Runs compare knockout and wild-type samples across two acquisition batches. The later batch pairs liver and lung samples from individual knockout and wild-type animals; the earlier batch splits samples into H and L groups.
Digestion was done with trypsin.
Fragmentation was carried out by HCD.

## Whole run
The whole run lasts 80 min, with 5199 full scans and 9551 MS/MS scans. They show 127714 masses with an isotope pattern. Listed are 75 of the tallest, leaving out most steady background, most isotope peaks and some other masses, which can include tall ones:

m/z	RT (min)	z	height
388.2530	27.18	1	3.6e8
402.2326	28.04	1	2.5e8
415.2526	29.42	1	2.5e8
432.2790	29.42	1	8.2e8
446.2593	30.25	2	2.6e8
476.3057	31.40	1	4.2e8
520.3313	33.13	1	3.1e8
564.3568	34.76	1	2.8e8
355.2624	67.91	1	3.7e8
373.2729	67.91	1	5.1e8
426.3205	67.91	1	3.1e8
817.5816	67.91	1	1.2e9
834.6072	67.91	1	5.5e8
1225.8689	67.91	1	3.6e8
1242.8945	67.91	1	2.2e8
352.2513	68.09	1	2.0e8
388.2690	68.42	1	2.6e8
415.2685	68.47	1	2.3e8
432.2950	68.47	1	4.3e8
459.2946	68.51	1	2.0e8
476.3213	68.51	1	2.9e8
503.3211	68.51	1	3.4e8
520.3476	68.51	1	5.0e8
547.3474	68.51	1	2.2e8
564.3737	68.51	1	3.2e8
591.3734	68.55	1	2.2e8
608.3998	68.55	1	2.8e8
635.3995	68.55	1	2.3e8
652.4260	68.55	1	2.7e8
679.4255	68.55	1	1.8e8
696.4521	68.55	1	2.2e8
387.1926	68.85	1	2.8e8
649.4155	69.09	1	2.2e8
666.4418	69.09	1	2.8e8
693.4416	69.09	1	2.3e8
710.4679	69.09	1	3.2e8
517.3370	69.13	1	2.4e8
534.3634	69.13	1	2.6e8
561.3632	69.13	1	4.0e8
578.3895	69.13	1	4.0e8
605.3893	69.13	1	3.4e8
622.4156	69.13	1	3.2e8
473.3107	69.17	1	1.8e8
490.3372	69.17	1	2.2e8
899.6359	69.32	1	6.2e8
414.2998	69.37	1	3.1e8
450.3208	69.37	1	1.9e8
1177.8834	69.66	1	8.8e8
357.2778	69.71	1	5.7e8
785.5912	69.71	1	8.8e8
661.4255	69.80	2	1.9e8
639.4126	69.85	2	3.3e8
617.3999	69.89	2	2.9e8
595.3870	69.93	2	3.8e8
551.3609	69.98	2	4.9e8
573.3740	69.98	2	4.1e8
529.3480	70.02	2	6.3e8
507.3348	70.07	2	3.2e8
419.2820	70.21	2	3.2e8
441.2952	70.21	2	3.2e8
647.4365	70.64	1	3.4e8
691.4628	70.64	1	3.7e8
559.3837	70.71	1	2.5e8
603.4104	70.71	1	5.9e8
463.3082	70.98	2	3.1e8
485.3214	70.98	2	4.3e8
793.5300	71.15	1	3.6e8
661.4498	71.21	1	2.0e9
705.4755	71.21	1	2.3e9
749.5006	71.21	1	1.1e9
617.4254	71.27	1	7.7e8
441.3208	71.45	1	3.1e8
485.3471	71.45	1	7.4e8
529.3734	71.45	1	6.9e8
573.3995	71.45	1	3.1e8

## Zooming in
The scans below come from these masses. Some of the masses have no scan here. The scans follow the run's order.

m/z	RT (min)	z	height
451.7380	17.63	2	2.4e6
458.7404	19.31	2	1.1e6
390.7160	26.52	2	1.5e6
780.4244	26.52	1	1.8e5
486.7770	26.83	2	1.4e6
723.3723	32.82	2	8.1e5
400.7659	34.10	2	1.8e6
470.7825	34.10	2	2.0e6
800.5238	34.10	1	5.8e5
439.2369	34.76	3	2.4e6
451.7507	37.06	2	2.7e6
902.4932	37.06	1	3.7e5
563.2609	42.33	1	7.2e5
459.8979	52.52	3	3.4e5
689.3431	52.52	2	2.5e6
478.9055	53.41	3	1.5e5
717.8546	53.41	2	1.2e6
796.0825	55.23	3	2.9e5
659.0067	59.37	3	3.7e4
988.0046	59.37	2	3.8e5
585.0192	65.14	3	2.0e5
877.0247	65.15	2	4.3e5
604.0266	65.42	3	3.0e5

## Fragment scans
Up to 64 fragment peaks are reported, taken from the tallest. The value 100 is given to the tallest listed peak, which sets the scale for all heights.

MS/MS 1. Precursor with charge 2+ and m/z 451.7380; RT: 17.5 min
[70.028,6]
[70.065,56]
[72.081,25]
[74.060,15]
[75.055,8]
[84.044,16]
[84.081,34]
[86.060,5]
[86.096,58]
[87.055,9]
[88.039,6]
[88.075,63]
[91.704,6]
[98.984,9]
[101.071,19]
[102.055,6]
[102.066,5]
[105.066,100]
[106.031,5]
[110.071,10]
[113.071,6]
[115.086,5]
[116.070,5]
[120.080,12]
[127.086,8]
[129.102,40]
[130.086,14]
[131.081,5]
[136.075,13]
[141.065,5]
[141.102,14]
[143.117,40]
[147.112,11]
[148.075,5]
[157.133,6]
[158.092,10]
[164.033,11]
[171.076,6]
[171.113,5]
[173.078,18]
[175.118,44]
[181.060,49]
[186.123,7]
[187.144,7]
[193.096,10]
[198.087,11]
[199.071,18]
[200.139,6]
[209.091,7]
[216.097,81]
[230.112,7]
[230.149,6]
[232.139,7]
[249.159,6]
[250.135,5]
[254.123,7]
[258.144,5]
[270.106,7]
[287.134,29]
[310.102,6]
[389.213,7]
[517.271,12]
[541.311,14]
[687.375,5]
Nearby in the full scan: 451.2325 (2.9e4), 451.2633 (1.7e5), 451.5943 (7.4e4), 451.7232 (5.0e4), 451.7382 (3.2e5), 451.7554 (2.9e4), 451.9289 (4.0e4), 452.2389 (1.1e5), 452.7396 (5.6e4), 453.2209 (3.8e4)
Proposed peptides:
#1 SQAVQVDR | 0.99
Peak annotations: 175.118: y(1) | 389.213: y(3) | 517.271: y(4) | 687.375: y(6) | 216.097: b(2) | 287.134: b(3) | 158.092: y(1)-NH3 | 250.135: y(4)-H2O++ | 198.087: b(2)-H2O | 199.071: b(2)-NH3 | 270.106: b(3)-NH3 | 72.081: V immonium | 84.044: Q-NH3 immonium | 88.039: D immonium | 101.071: Q immonium

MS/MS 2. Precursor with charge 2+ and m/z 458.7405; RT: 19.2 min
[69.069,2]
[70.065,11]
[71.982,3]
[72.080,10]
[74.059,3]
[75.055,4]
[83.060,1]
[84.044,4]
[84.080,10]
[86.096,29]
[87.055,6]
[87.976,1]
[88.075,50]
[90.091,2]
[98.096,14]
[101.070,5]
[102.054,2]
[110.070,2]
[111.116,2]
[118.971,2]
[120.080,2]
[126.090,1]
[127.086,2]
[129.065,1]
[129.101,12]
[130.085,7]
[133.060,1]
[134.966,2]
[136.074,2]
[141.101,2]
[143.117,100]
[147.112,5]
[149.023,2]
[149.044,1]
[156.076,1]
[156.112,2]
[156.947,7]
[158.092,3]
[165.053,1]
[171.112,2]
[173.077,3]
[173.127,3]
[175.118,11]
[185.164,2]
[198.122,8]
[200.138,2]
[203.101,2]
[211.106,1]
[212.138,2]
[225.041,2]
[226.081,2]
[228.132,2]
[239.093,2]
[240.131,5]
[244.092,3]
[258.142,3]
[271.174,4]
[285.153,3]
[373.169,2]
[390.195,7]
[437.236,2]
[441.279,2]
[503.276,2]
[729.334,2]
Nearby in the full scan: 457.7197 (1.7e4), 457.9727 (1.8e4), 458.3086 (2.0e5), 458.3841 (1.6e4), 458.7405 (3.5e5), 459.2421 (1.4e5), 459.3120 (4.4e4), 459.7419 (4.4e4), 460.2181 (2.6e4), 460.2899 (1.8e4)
Proposed peptides:
#1 [+57.0215]-LNEINEK | 0.75
Peak annotations: 147.112: y(1) | 390.195: y(3) | 503.276: y(4) | 171.112: b(1) | 285.153: b(2) | 129.101: y(1)-H2O | 130.085: y(1)-NH3 | 258.142: y(2)-H2O | 373.169: y(3)-NH3 | 729.334: y(6)-NH3 | 143.117: a(1) | 200.138: int(IN-CO) | 226.081: int(NE-H2O) | 228.132: int(IN) | 244.092: int(NE) | 84.044: E-H2O immonium | 84.080: K-NH3 immonium | 86.096: L/I immonium | 87.055: N immonium | 102.054: E immonium

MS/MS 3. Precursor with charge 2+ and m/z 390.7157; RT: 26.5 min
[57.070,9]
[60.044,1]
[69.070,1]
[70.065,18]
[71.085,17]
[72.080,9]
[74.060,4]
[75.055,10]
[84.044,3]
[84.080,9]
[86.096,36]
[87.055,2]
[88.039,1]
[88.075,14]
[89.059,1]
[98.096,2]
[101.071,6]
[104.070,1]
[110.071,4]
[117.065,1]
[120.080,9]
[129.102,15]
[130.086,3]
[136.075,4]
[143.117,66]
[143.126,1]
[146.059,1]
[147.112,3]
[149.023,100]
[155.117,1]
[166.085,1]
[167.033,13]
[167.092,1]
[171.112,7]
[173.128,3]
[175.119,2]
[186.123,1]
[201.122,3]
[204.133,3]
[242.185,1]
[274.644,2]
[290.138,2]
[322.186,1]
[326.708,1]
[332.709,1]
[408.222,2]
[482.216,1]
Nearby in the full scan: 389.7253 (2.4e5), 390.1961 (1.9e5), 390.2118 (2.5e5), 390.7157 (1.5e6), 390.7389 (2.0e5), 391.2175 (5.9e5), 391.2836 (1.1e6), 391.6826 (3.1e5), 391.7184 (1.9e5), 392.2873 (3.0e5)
Proposed peptides:
#1 GITTGFGK | 0.85
Peak annotations: 147.112: y(1) | 204.133: y(2) | 408.222: y(4) | 171.112: b(2) | 129.102: y(1)-H2O | 130.086: y(1)-NH3 | 186.123: y(2)-H2O | 143.117: a(2) | 74.060: T immonium | 84.080: K-NH3 immonium | 86.096: L/I immonium | 120.080: F immonium

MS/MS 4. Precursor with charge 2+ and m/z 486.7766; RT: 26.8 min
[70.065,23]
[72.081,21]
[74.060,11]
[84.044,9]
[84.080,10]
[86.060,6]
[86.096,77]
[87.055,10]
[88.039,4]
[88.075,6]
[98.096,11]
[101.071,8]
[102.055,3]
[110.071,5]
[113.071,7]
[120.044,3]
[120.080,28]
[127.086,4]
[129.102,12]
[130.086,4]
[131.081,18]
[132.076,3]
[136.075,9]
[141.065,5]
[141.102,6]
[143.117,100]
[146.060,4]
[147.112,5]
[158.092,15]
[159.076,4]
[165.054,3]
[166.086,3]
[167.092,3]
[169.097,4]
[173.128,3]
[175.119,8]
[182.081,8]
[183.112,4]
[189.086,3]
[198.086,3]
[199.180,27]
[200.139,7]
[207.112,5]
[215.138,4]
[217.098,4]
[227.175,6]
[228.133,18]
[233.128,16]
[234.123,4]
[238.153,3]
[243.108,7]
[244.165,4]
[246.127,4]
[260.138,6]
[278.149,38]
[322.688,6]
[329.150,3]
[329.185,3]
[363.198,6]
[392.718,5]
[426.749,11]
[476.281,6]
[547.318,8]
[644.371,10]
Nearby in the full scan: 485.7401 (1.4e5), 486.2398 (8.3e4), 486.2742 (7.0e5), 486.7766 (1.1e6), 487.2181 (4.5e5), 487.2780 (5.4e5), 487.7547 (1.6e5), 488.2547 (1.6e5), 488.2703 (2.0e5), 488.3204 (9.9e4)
Proposed peptides:
#1 [+57.0215]-LGTPALTSR | 0.65
Peak annotations: 175.119: y(1) | 363.198: y(3) | 476.281: y(4) | 547.318: y(5) | 644.371: y(6) | 322.688: y(6)++ | 228.133: b(2) | 329.185: b(3) | 158.092: y(1)-NH3 | 392.718: y(8)-H2O++ | 143.117: a(1) | 200.139: a(2) | 131.081: int(GT-CO) | 141.065: int(GT-H2O) | 141.102: int(PA-CO) | 159.076: int(GT) | 169.097: int(PA) | 189.086: int(TS) | 215.138: int(LT) | 70.065: P immonium | 74.060: T immonium | 86.096: L/I immonium

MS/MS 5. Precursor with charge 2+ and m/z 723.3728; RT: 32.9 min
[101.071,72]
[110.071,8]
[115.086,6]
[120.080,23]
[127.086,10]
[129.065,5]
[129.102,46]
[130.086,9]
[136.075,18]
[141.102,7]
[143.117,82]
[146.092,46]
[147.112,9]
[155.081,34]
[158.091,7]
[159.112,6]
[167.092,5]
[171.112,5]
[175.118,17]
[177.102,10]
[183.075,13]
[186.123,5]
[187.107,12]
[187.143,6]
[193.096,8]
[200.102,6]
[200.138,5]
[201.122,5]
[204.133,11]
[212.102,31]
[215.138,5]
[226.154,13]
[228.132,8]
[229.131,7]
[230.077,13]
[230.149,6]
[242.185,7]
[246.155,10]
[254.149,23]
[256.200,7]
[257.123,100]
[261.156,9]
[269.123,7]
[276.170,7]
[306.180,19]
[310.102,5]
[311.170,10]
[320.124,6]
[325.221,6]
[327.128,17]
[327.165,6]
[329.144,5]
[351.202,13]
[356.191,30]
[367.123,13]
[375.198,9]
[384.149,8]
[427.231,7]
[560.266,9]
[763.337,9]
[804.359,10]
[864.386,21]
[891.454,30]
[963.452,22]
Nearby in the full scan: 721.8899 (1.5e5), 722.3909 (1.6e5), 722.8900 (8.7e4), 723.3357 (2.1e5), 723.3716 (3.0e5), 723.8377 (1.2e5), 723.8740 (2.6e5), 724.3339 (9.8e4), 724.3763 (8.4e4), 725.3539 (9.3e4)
Proposed peptides:
#1 [+57.0215]-AQVAQPGGDTIFGK | 0.90
Peak annotations: 147.112: y(1) | 204.133: y(2) | 351.202: y(3) | 891.454: y(9) | 129.065: b(1) | 257.123: b(2) | 356.191: b(3) | 427.231: b(4) | 129.102: y(1)-H2O | 130.086: y(1)-NH3 | 186.123: y(2)-H2O | 187.107: y(2)-NH3 | 864.386: b(9)-NH3 | 101.071: a(1) | 229.131: a(2) | 212.102: int(PGG) | 230.077: int(GGD) | 327.128: int(PGGD) | 120.080: F immonium

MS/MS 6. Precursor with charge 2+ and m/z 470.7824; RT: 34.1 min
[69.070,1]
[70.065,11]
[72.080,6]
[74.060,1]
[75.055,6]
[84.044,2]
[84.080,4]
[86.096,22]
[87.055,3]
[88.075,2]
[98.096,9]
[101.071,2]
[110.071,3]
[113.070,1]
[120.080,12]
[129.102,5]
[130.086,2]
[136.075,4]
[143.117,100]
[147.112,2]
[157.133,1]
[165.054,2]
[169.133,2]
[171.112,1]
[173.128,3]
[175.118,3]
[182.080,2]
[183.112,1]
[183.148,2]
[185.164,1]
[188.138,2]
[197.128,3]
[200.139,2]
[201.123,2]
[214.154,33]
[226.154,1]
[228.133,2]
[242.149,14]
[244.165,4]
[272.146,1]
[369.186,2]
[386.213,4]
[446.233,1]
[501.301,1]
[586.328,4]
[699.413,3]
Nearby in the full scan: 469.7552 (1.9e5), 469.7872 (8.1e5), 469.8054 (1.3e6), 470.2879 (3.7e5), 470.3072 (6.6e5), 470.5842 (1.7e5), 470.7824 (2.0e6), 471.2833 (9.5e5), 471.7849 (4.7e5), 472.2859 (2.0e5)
Proposed peptides:
#1 [+57.0215]-LAISIPNR | 0.70
Peak annotations: 175.118: y(1) | 386.213: y(3) | 586.328: y(5) | 699.413: y(6) | 171.112: b(1) | 242.149: b(2) | 369.186: y(3)-NH3 | 143.117: a(1) | 214.154: a(2) | 173.128: int(IS-CO) | 183.112: int(IS-H2O) | 201.123: int(IS) | 70.065: P immonium | 86.096: L/I immonium | 87.055: N immonium

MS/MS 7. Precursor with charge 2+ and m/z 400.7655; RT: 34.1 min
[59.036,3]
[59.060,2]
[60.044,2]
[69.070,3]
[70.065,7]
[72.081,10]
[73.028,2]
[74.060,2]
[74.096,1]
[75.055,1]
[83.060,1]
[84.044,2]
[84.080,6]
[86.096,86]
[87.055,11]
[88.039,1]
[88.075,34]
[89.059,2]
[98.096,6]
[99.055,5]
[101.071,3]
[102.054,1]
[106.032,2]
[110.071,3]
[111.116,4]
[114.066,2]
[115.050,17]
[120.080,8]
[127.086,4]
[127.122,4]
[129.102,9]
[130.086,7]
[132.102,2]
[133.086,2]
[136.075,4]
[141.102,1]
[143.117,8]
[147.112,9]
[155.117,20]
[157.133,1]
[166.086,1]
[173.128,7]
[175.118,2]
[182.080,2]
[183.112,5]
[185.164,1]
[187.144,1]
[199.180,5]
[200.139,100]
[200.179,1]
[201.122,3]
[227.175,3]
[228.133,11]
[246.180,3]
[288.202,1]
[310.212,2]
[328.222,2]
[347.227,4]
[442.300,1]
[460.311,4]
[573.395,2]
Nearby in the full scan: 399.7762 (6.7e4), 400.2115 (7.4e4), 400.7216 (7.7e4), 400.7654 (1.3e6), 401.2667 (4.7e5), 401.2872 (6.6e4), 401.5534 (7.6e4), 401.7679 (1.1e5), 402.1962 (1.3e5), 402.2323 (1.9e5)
Proposed peptides:
#1 VAGILTVK | 0.85
Peak annotations: 147.112: y(1) | 246.180: y(2) | 347.227: y(3) | 460.311: y(4) | 573.395: y(5) | 228.133: b(3) | 129.102: y(1)-H2O | 130.086: y(1)-NH3 | 442.300: y(4)-H2O | 143.117: a(2) | 200.139: a(3) | 173.128: int(TV-CO) | 183.112: int(TV-H2O) | 199.180: int(IL-CO) | 201.122: int(TV) | 227.175: int(IL) | 310.212: int(ILT-H2O) | 328.222: int(ILT) | 72.081: V immonium | 74.060: T immonium | 84.080: K-NH3 immonium | 86.096: L/I immonium

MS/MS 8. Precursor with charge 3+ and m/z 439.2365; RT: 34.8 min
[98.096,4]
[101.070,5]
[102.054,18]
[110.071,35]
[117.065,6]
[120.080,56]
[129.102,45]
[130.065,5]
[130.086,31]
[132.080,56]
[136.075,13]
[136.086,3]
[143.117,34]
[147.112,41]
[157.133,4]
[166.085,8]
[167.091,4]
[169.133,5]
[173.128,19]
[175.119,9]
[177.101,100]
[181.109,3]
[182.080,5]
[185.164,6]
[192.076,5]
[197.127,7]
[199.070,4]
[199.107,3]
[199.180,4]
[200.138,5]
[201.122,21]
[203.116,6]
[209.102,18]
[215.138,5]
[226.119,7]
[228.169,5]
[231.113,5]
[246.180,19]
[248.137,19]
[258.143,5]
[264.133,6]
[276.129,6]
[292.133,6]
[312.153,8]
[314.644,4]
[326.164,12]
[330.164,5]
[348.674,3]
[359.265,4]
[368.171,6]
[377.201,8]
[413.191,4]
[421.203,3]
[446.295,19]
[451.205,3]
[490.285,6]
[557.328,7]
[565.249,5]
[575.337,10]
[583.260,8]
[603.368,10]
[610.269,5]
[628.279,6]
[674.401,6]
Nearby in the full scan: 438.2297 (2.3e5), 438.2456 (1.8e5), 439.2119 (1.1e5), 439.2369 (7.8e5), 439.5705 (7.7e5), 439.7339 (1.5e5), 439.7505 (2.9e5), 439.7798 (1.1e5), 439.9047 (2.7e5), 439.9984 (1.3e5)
Proposed peptides:
#1 [+57.0215]-FAHTNIESLVK | 0.65
#2 FAH[+57.0215]TNIESLVK | 0.10
Peak annotations, taking the likeliest candidate: 147.112: y(1) | 246.180: y(2) | 359.265: y(3) | 446.295: y(4) | 575.337: y(5) | 276.129: b(2) | 413.191: b(3) | 628.279: b(5) | 314.644: b(5)++ | 129.102: y(1)-H2O | 130.086: y(1)-NH3 | 228.169: y(2)-H2O | 215.138: y(4)-NH3++ | 557.328: y(5)-H2O | 610.269: b(5)-H2O | 177.101: a(1) | 248.137: a(2) | 173.128: int(SL-CO) | 181.109: int(AH-CO) | 201.122: int(SL) | 209.102: int(AH) | 312.153: int(IES-H2O) | 330.164: int(IES) | 102.054: E immonium | 110.071: H immonium | 120.080: F immonium

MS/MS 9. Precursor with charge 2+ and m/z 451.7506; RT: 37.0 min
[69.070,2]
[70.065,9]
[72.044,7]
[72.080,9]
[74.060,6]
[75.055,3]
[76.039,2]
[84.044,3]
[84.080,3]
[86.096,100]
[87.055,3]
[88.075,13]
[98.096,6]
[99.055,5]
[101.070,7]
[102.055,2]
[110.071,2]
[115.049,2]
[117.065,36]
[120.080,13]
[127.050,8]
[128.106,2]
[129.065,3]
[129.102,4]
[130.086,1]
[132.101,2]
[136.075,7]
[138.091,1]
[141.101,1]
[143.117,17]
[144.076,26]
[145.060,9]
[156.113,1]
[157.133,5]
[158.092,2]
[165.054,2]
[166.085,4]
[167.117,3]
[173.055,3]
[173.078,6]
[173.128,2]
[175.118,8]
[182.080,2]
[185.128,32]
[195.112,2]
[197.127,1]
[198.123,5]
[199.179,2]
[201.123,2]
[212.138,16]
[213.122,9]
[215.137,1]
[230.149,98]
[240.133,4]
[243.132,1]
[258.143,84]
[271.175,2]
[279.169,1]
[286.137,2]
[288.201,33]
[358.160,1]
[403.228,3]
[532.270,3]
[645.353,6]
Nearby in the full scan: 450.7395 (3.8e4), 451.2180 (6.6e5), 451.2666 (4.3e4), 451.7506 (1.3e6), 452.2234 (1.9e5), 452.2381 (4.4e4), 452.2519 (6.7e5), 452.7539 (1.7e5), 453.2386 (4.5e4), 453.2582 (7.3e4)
Proposed peptides:
#1 [+57.0215]-SILEDLR | 0.85
Peak annotations: 175.118: y(1) | 288.201: y(2) | 403.228: y(3) | 532.270: y(4) | 645.353: y(5) | 145.060: b(1) | 258.143: b(2) | 158.092: y(1)-NH3 | 271.175: y(2)-NH3 | 240.133: b(2)-H2O | 117.065: a(1) | 230.149: a(2) | 215.137: int(LE-CO) | 243.132: int(LE) | 358.160: int(LED) | 84.044: E-H2O immonium | 86.096: L/I immonium | 102.055: E immonium

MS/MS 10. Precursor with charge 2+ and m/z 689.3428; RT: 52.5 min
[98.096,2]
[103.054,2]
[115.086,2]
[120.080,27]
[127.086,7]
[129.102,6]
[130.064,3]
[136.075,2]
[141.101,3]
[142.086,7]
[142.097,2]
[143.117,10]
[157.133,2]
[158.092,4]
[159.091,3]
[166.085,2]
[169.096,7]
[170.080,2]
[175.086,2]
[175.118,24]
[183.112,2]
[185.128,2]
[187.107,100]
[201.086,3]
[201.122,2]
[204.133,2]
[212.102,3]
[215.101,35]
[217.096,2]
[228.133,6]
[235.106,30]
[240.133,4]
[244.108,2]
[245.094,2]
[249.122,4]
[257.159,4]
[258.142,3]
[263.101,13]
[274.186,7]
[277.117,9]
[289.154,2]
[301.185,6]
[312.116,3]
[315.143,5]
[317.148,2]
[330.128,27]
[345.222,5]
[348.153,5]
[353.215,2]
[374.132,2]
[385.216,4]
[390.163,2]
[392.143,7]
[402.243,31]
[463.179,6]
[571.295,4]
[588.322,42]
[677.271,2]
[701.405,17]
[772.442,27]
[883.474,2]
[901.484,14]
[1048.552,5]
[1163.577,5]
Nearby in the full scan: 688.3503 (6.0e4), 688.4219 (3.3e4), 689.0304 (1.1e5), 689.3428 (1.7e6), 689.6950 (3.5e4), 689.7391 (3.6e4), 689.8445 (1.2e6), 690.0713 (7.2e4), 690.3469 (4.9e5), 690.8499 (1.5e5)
Proposed peptides:
#1 DVDFEAIWGAVR | 0.99
Peak annotations: 175.118: y(1) | 274.186: y(2) | 345.222: y(3) | 402.243: y(4) | 588.322: y(5) | 701.405: y(6) | 772.442: y(7) | 901.484: y(8) | 1048.552: y(9) | 1163.577: y(10) | 215.101: b(2) | 330.128: b(3) | 677.271: b(6) | 158.092: y(1)-NH3 | 257.159: y(2)-NH3 | 385.216: y(4)-NH3 | 571.295: y(5)-NH3 | 883.474: y(8)-H2O | 312.116: b(3)-H2O | 187.107: a(2) | 157.133: int(AI-CO) | 185.128: int(AI) | 201.086: int(EA) | 228.133: int(GAV) | 235.106: int(DF-CO) | 244.108: int(WG) | 249.122: int(FE-CO) | 263.101: int(DF) | 277.117: int(FE) | 315.143: int(WGA) | 348.153: int(FEA) | 374.132: int(DFE-H2O) | 392.143: int(DFE) | 463.179: int(DFEA) | 120.080: F immonium | 159.091: W immonium

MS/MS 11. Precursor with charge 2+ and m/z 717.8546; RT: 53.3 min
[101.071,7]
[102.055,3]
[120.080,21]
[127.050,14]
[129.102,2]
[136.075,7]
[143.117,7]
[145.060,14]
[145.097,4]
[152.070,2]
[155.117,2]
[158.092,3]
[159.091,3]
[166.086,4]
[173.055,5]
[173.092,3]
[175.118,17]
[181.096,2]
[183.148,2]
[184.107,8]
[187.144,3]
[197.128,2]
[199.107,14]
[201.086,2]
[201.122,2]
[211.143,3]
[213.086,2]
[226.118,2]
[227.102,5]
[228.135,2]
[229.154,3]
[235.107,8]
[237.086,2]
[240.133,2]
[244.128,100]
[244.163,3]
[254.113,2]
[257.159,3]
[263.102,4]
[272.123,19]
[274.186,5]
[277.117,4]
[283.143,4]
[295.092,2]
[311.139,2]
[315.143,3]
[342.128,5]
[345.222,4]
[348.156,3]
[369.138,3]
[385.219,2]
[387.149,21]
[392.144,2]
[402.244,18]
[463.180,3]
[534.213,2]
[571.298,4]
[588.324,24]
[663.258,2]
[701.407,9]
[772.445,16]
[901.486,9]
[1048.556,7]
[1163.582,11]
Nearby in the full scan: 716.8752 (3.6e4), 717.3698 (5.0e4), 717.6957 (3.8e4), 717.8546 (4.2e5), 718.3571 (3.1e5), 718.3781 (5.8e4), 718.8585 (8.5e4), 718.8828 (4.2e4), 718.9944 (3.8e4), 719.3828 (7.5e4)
Against scan 10, the neutral mass is about 57.02 Da heavier. Shared peaks include that scan's y(3), y(4), y(5), y(6), y(7), y(8), y(9) and y(10). Moved by the same mass: scan 10's b(2) to 272.123, b(3) to 387.149.
Proposed peptides:
#1 [+57.0215]-DVDFEAIWGAVR | 0.85
Peak annotations: 175.118: y(1) | 274.186: y(2) | 345.222: y(3) | 402.244: y(4) | 588.324: y(5) | 701.407: y(6) | 772.445: y(7) | 901.486: y(8) | 1048.556: y(9) | 1163.582: y(10) | 173.055: b(1) | 272.123: b(2) | 387.149: b(3) | 534.213: b(4) | 663.258: b(5) | 158.092: y(1)-NH3 | 257.159: y(2)-NH3 | 385.219: y(4)-NH3 | 571.298: y(5)-NH3 | 254.113: b(2)-H2O | 369.138: b(3)-H2O | 145.060: a(1) | 244.128: a(2) | 173.092: int(EA-CO) | 201.086: int(EA) | 228.135: int(GAV) | 235.107: int(DF-CO) | 263.102: int(DF) | 277.117: int(FE) | 315.143: int(WGA) | 348.156: int(FEA) | 392.144: int(DFE) | 463.180: int(DFEA) | 102.055: E immonium | 120.080: F immonium | 159.091: W immonium

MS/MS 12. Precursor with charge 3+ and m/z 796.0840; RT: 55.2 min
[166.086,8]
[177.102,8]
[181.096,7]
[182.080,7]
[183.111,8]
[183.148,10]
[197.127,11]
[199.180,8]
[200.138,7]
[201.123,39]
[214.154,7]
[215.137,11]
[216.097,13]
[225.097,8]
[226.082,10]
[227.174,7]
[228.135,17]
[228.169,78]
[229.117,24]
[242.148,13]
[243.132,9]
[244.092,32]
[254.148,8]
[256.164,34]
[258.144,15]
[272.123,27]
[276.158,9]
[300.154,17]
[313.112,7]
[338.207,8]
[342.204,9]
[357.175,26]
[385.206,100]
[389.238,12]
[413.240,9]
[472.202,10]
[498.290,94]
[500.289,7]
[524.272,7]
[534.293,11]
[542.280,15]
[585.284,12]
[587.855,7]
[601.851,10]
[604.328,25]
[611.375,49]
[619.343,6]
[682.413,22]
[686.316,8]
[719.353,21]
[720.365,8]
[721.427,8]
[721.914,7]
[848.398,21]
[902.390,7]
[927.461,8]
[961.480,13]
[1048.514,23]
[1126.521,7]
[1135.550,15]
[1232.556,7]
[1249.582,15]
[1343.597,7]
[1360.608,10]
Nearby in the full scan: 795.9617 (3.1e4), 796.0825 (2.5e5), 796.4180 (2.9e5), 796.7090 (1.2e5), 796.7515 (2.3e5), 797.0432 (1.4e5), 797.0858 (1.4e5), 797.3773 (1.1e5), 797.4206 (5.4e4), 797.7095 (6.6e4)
Proposed peptides:
#1 [+57.0215]-VVELLADIVQNSSLEDSQIEK | 0.75
Peak annotations: 276.158: y(2) | 389.238: y(3) | 604.328: y(5) | 719.353: y(6) | 848.398: y(7) | 961.480: y(8) | 1048.514: y(9) | 1135.550: y(10) | 1249.582: y(11) | 256.164: b(2) | 385.206: b(3) | 498.290: b(4) | 611.375: b(5) | 682.413: b(6) | 258.144: y(2)-H2O | 1232.556: y(11)-NH3 | 1360.608: y(12)-NH3 | 228.169: a(2) | 183.111: int(SL-H2O) | 199.180: int(LL-CO) | 200.138: int(VQ-CO) | 201.123: int(SL) | 214.154: int(QI-CO) | 215.137: int(EL-CO) | 216.097: int(SQ) | 227.174: int(LL) | 228.135: int(VQ) | 229.117: int(VE) | 242.148: int(QI) | 243.132: int(EL) | 300.154: int(LAD) | 342.204: int(VEL) | 413.240: int(LLAD) | 720.365: y(6) iso1

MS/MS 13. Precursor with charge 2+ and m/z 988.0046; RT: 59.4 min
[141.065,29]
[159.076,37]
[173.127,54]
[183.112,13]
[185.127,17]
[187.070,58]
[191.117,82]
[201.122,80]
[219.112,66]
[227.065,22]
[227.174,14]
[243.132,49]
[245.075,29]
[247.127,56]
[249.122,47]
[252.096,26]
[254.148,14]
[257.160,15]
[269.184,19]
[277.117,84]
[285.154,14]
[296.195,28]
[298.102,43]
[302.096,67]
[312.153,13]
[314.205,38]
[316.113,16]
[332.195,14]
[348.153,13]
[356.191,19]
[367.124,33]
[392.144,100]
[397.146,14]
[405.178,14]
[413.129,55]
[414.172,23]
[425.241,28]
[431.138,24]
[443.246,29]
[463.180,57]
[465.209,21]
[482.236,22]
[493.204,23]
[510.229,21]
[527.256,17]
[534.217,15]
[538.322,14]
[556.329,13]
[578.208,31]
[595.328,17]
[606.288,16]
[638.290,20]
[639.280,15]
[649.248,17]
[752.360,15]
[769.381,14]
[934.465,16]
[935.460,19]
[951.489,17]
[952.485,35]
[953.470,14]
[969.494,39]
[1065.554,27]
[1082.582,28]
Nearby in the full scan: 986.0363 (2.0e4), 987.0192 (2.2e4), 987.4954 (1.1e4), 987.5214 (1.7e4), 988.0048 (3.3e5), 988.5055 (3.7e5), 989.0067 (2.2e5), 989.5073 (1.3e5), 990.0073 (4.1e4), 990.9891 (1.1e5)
Proposed peptides:
#1 SLLELGGNNAIIAFEDADL | 0.90
Peak annotations: 247.127: y(2) | 201.122: b(2) | 314.205: b(3) | 443.246: b(4) | 556.329: b(5) | 969.494: b(10) | 1082.582: b(11) | 183.112: b(2)-H2O | 296.195: b(3)-H2O | 425.241: b(4)-H2O | 538.322: b(5)-H2O | 951.489: b(10)-H2O | 1065.554: b(11)-NH3 | 173.127: a(2) | 298.102: int(EDA-H2O) | 302.096: int(DAD) | 316.113: int(EDA) | 332.195: int(IAF) | 348.153: int(AFE) | 392.144: int(FED) | 431.138: int(EDAD) | 463.180: int(AFED)

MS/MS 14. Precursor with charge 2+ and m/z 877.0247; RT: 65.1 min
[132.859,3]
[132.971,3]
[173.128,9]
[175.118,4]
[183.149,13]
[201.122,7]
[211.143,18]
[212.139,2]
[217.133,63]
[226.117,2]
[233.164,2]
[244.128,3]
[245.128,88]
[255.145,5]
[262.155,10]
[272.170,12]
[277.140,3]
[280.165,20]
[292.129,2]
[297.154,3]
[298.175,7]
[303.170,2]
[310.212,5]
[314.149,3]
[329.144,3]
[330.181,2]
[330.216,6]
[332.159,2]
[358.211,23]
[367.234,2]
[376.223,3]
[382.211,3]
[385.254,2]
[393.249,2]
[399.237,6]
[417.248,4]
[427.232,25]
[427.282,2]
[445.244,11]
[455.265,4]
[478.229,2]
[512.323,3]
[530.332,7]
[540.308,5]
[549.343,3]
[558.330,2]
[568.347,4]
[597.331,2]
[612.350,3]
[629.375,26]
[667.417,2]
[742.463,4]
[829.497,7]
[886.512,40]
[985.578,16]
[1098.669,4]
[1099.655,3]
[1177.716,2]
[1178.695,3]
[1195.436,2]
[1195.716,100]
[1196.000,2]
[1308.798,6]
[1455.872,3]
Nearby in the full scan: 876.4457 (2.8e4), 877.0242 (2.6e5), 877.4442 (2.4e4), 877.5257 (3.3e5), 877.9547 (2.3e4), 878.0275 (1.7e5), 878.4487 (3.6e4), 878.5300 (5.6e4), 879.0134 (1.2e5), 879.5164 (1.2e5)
Proposed peptides:
#1 SLPFLPLVGSLPFLPR | 0.99
Peak annotations: 175.118: y(1) | 272.170: y(2) | 385.254: y(3) | 629.375: y(5) | 742.463: y(6) | 829.497: y(7) | 886.512: y(8) | 985.578: y(9) | 1098.669: y(10) | 1195.716: y(11) | 1308.798: y(12) | 1455.872: y(13) | 201.122: b(2) | 298.175: b(3) | 445.244: b(4) | 558.330: b(5) | 255.145: y(2)-NH3 | 612.350: y(5)-NH3 | 1177.716: y(11)-H2O | 1178.695: y(11)-NH3 | 280.165: b(3)-H2O | 427.232: b(4)-H2O | 540.308: b(5)-H2O | 173.128: a(2) | 417.248: a(4) | 530.332: a(5) | 183.149: int(LP-CO) | 211.143: int(LP) | 217.133: int(PF-CO) | 226.117: int(VGS-H2O) | 244.128: int(VGS) | 245.128: int(PF) | 310.212: int(PLV) | 358.211: int(LPF) | 367.234: int(PLVG) | 455.265: int(PFLP) | 568.347: int(PFLPL) | 667.417: int(PFLPLV) | 1099.655: y(10) iso1

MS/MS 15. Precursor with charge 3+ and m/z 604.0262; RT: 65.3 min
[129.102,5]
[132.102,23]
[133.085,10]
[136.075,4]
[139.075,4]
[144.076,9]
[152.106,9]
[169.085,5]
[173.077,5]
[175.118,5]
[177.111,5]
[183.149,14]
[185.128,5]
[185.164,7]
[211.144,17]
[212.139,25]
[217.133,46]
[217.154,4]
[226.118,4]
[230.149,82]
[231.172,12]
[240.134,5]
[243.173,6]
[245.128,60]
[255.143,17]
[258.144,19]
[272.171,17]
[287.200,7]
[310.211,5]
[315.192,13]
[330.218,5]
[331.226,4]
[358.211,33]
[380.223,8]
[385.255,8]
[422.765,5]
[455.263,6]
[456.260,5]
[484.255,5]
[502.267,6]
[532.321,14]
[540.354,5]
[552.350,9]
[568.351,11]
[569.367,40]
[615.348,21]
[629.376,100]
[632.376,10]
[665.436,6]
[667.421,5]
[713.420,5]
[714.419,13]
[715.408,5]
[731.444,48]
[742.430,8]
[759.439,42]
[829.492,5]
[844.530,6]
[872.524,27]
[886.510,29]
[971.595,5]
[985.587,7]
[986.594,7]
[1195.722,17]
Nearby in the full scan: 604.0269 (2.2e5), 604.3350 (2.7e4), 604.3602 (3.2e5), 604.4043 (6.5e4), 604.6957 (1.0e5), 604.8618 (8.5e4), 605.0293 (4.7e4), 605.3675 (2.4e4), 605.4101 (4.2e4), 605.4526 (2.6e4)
Against scan 14, this peptide measures about 57.02 Da heavier. Shared peaks include scan 14's y(1), y(2), y(3), y(5), y(7), y(8), y(9) and y(11). Shifted by that mass: that scan's b(2) to 258.144, b(4) to 502.267, b(5) to 615.348.
Proposed peptides:
#1 [+57.0215]-SLPFLPLVGSLPFLPR | 0.70
Peak annotations: 175.118: y(1) | 272.171: y(2) | 385.255: y(3) | 532.321: y(4) | 629.376: y(5) | 315.192: y(5)++ | 829.492: y(7) | 886.510: y(8) | 985.587: y(9) | 1195.722: y(11) | 258.144: b(2) | 502.267: b(4) | 615.348: b(5) | 255.143: y(2)-NH3 | 240.134: b(2)-H2O | 484.255: b(4)-H2O | 230.149: a(2) | 310.211: int(PLV) | 358.211: int(LPF) | 455.263: int(PFLP) | 568.351: int(PFLPL) | 667.421: int(PFLPLV) | 986.594: y(9) iso1

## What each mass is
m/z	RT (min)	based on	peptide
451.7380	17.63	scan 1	SQAVQVDR
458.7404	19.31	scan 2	[+57.0215]-LNEINEK (uncertain)
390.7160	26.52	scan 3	GITTGFGK
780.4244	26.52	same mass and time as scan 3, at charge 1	GITTGFGK
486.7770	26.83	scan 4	[+57.0215]-LGTPALTSR (uncertain)
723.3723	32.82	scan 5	[+57.0215]-AQVAQPGGDTIFGK
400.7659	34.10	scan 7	VAGILTVK
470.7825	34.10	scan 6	[+57.0215]-LAISIPNR (uncertain)
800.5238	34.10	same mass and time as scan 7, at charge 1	VAGILTVK
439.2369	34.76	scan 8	[+57.0215]-FAHTNIESLVK (uncertain)
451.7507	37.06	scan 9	[+57.0215]-SILEDLR
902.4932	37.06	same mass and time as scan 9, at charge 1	[+57.0215]-SILEDLR
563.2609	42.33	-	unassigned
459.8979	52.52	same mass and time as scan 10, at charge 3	DVDFEAIWGAVR
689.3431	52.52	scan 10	DVDFEAIWGAVR
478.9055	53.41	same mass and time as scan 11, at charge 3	[+57.0215]-DVDFEAIWGAVR
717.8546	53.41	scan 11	[+57.0215]-DVDFEAIWGAVR
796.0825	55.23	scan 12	[+57.0215]-VVELLADIVQNSSLEDSQIEK (uncertain)
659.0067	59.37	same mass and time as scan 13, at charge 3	SLLELGGNNAIIAFEDADL
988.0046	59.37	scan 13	SLLELGGNNAIIAFEDADL
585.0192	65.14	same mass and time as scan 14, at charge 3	SLPFLPLVGSLPFLPR
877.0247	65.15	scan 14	SLPFLPLVGSLPFLPR
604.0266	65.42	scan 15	[+57.0215]-SLPFLPLVGSLPFLPR (uncertain)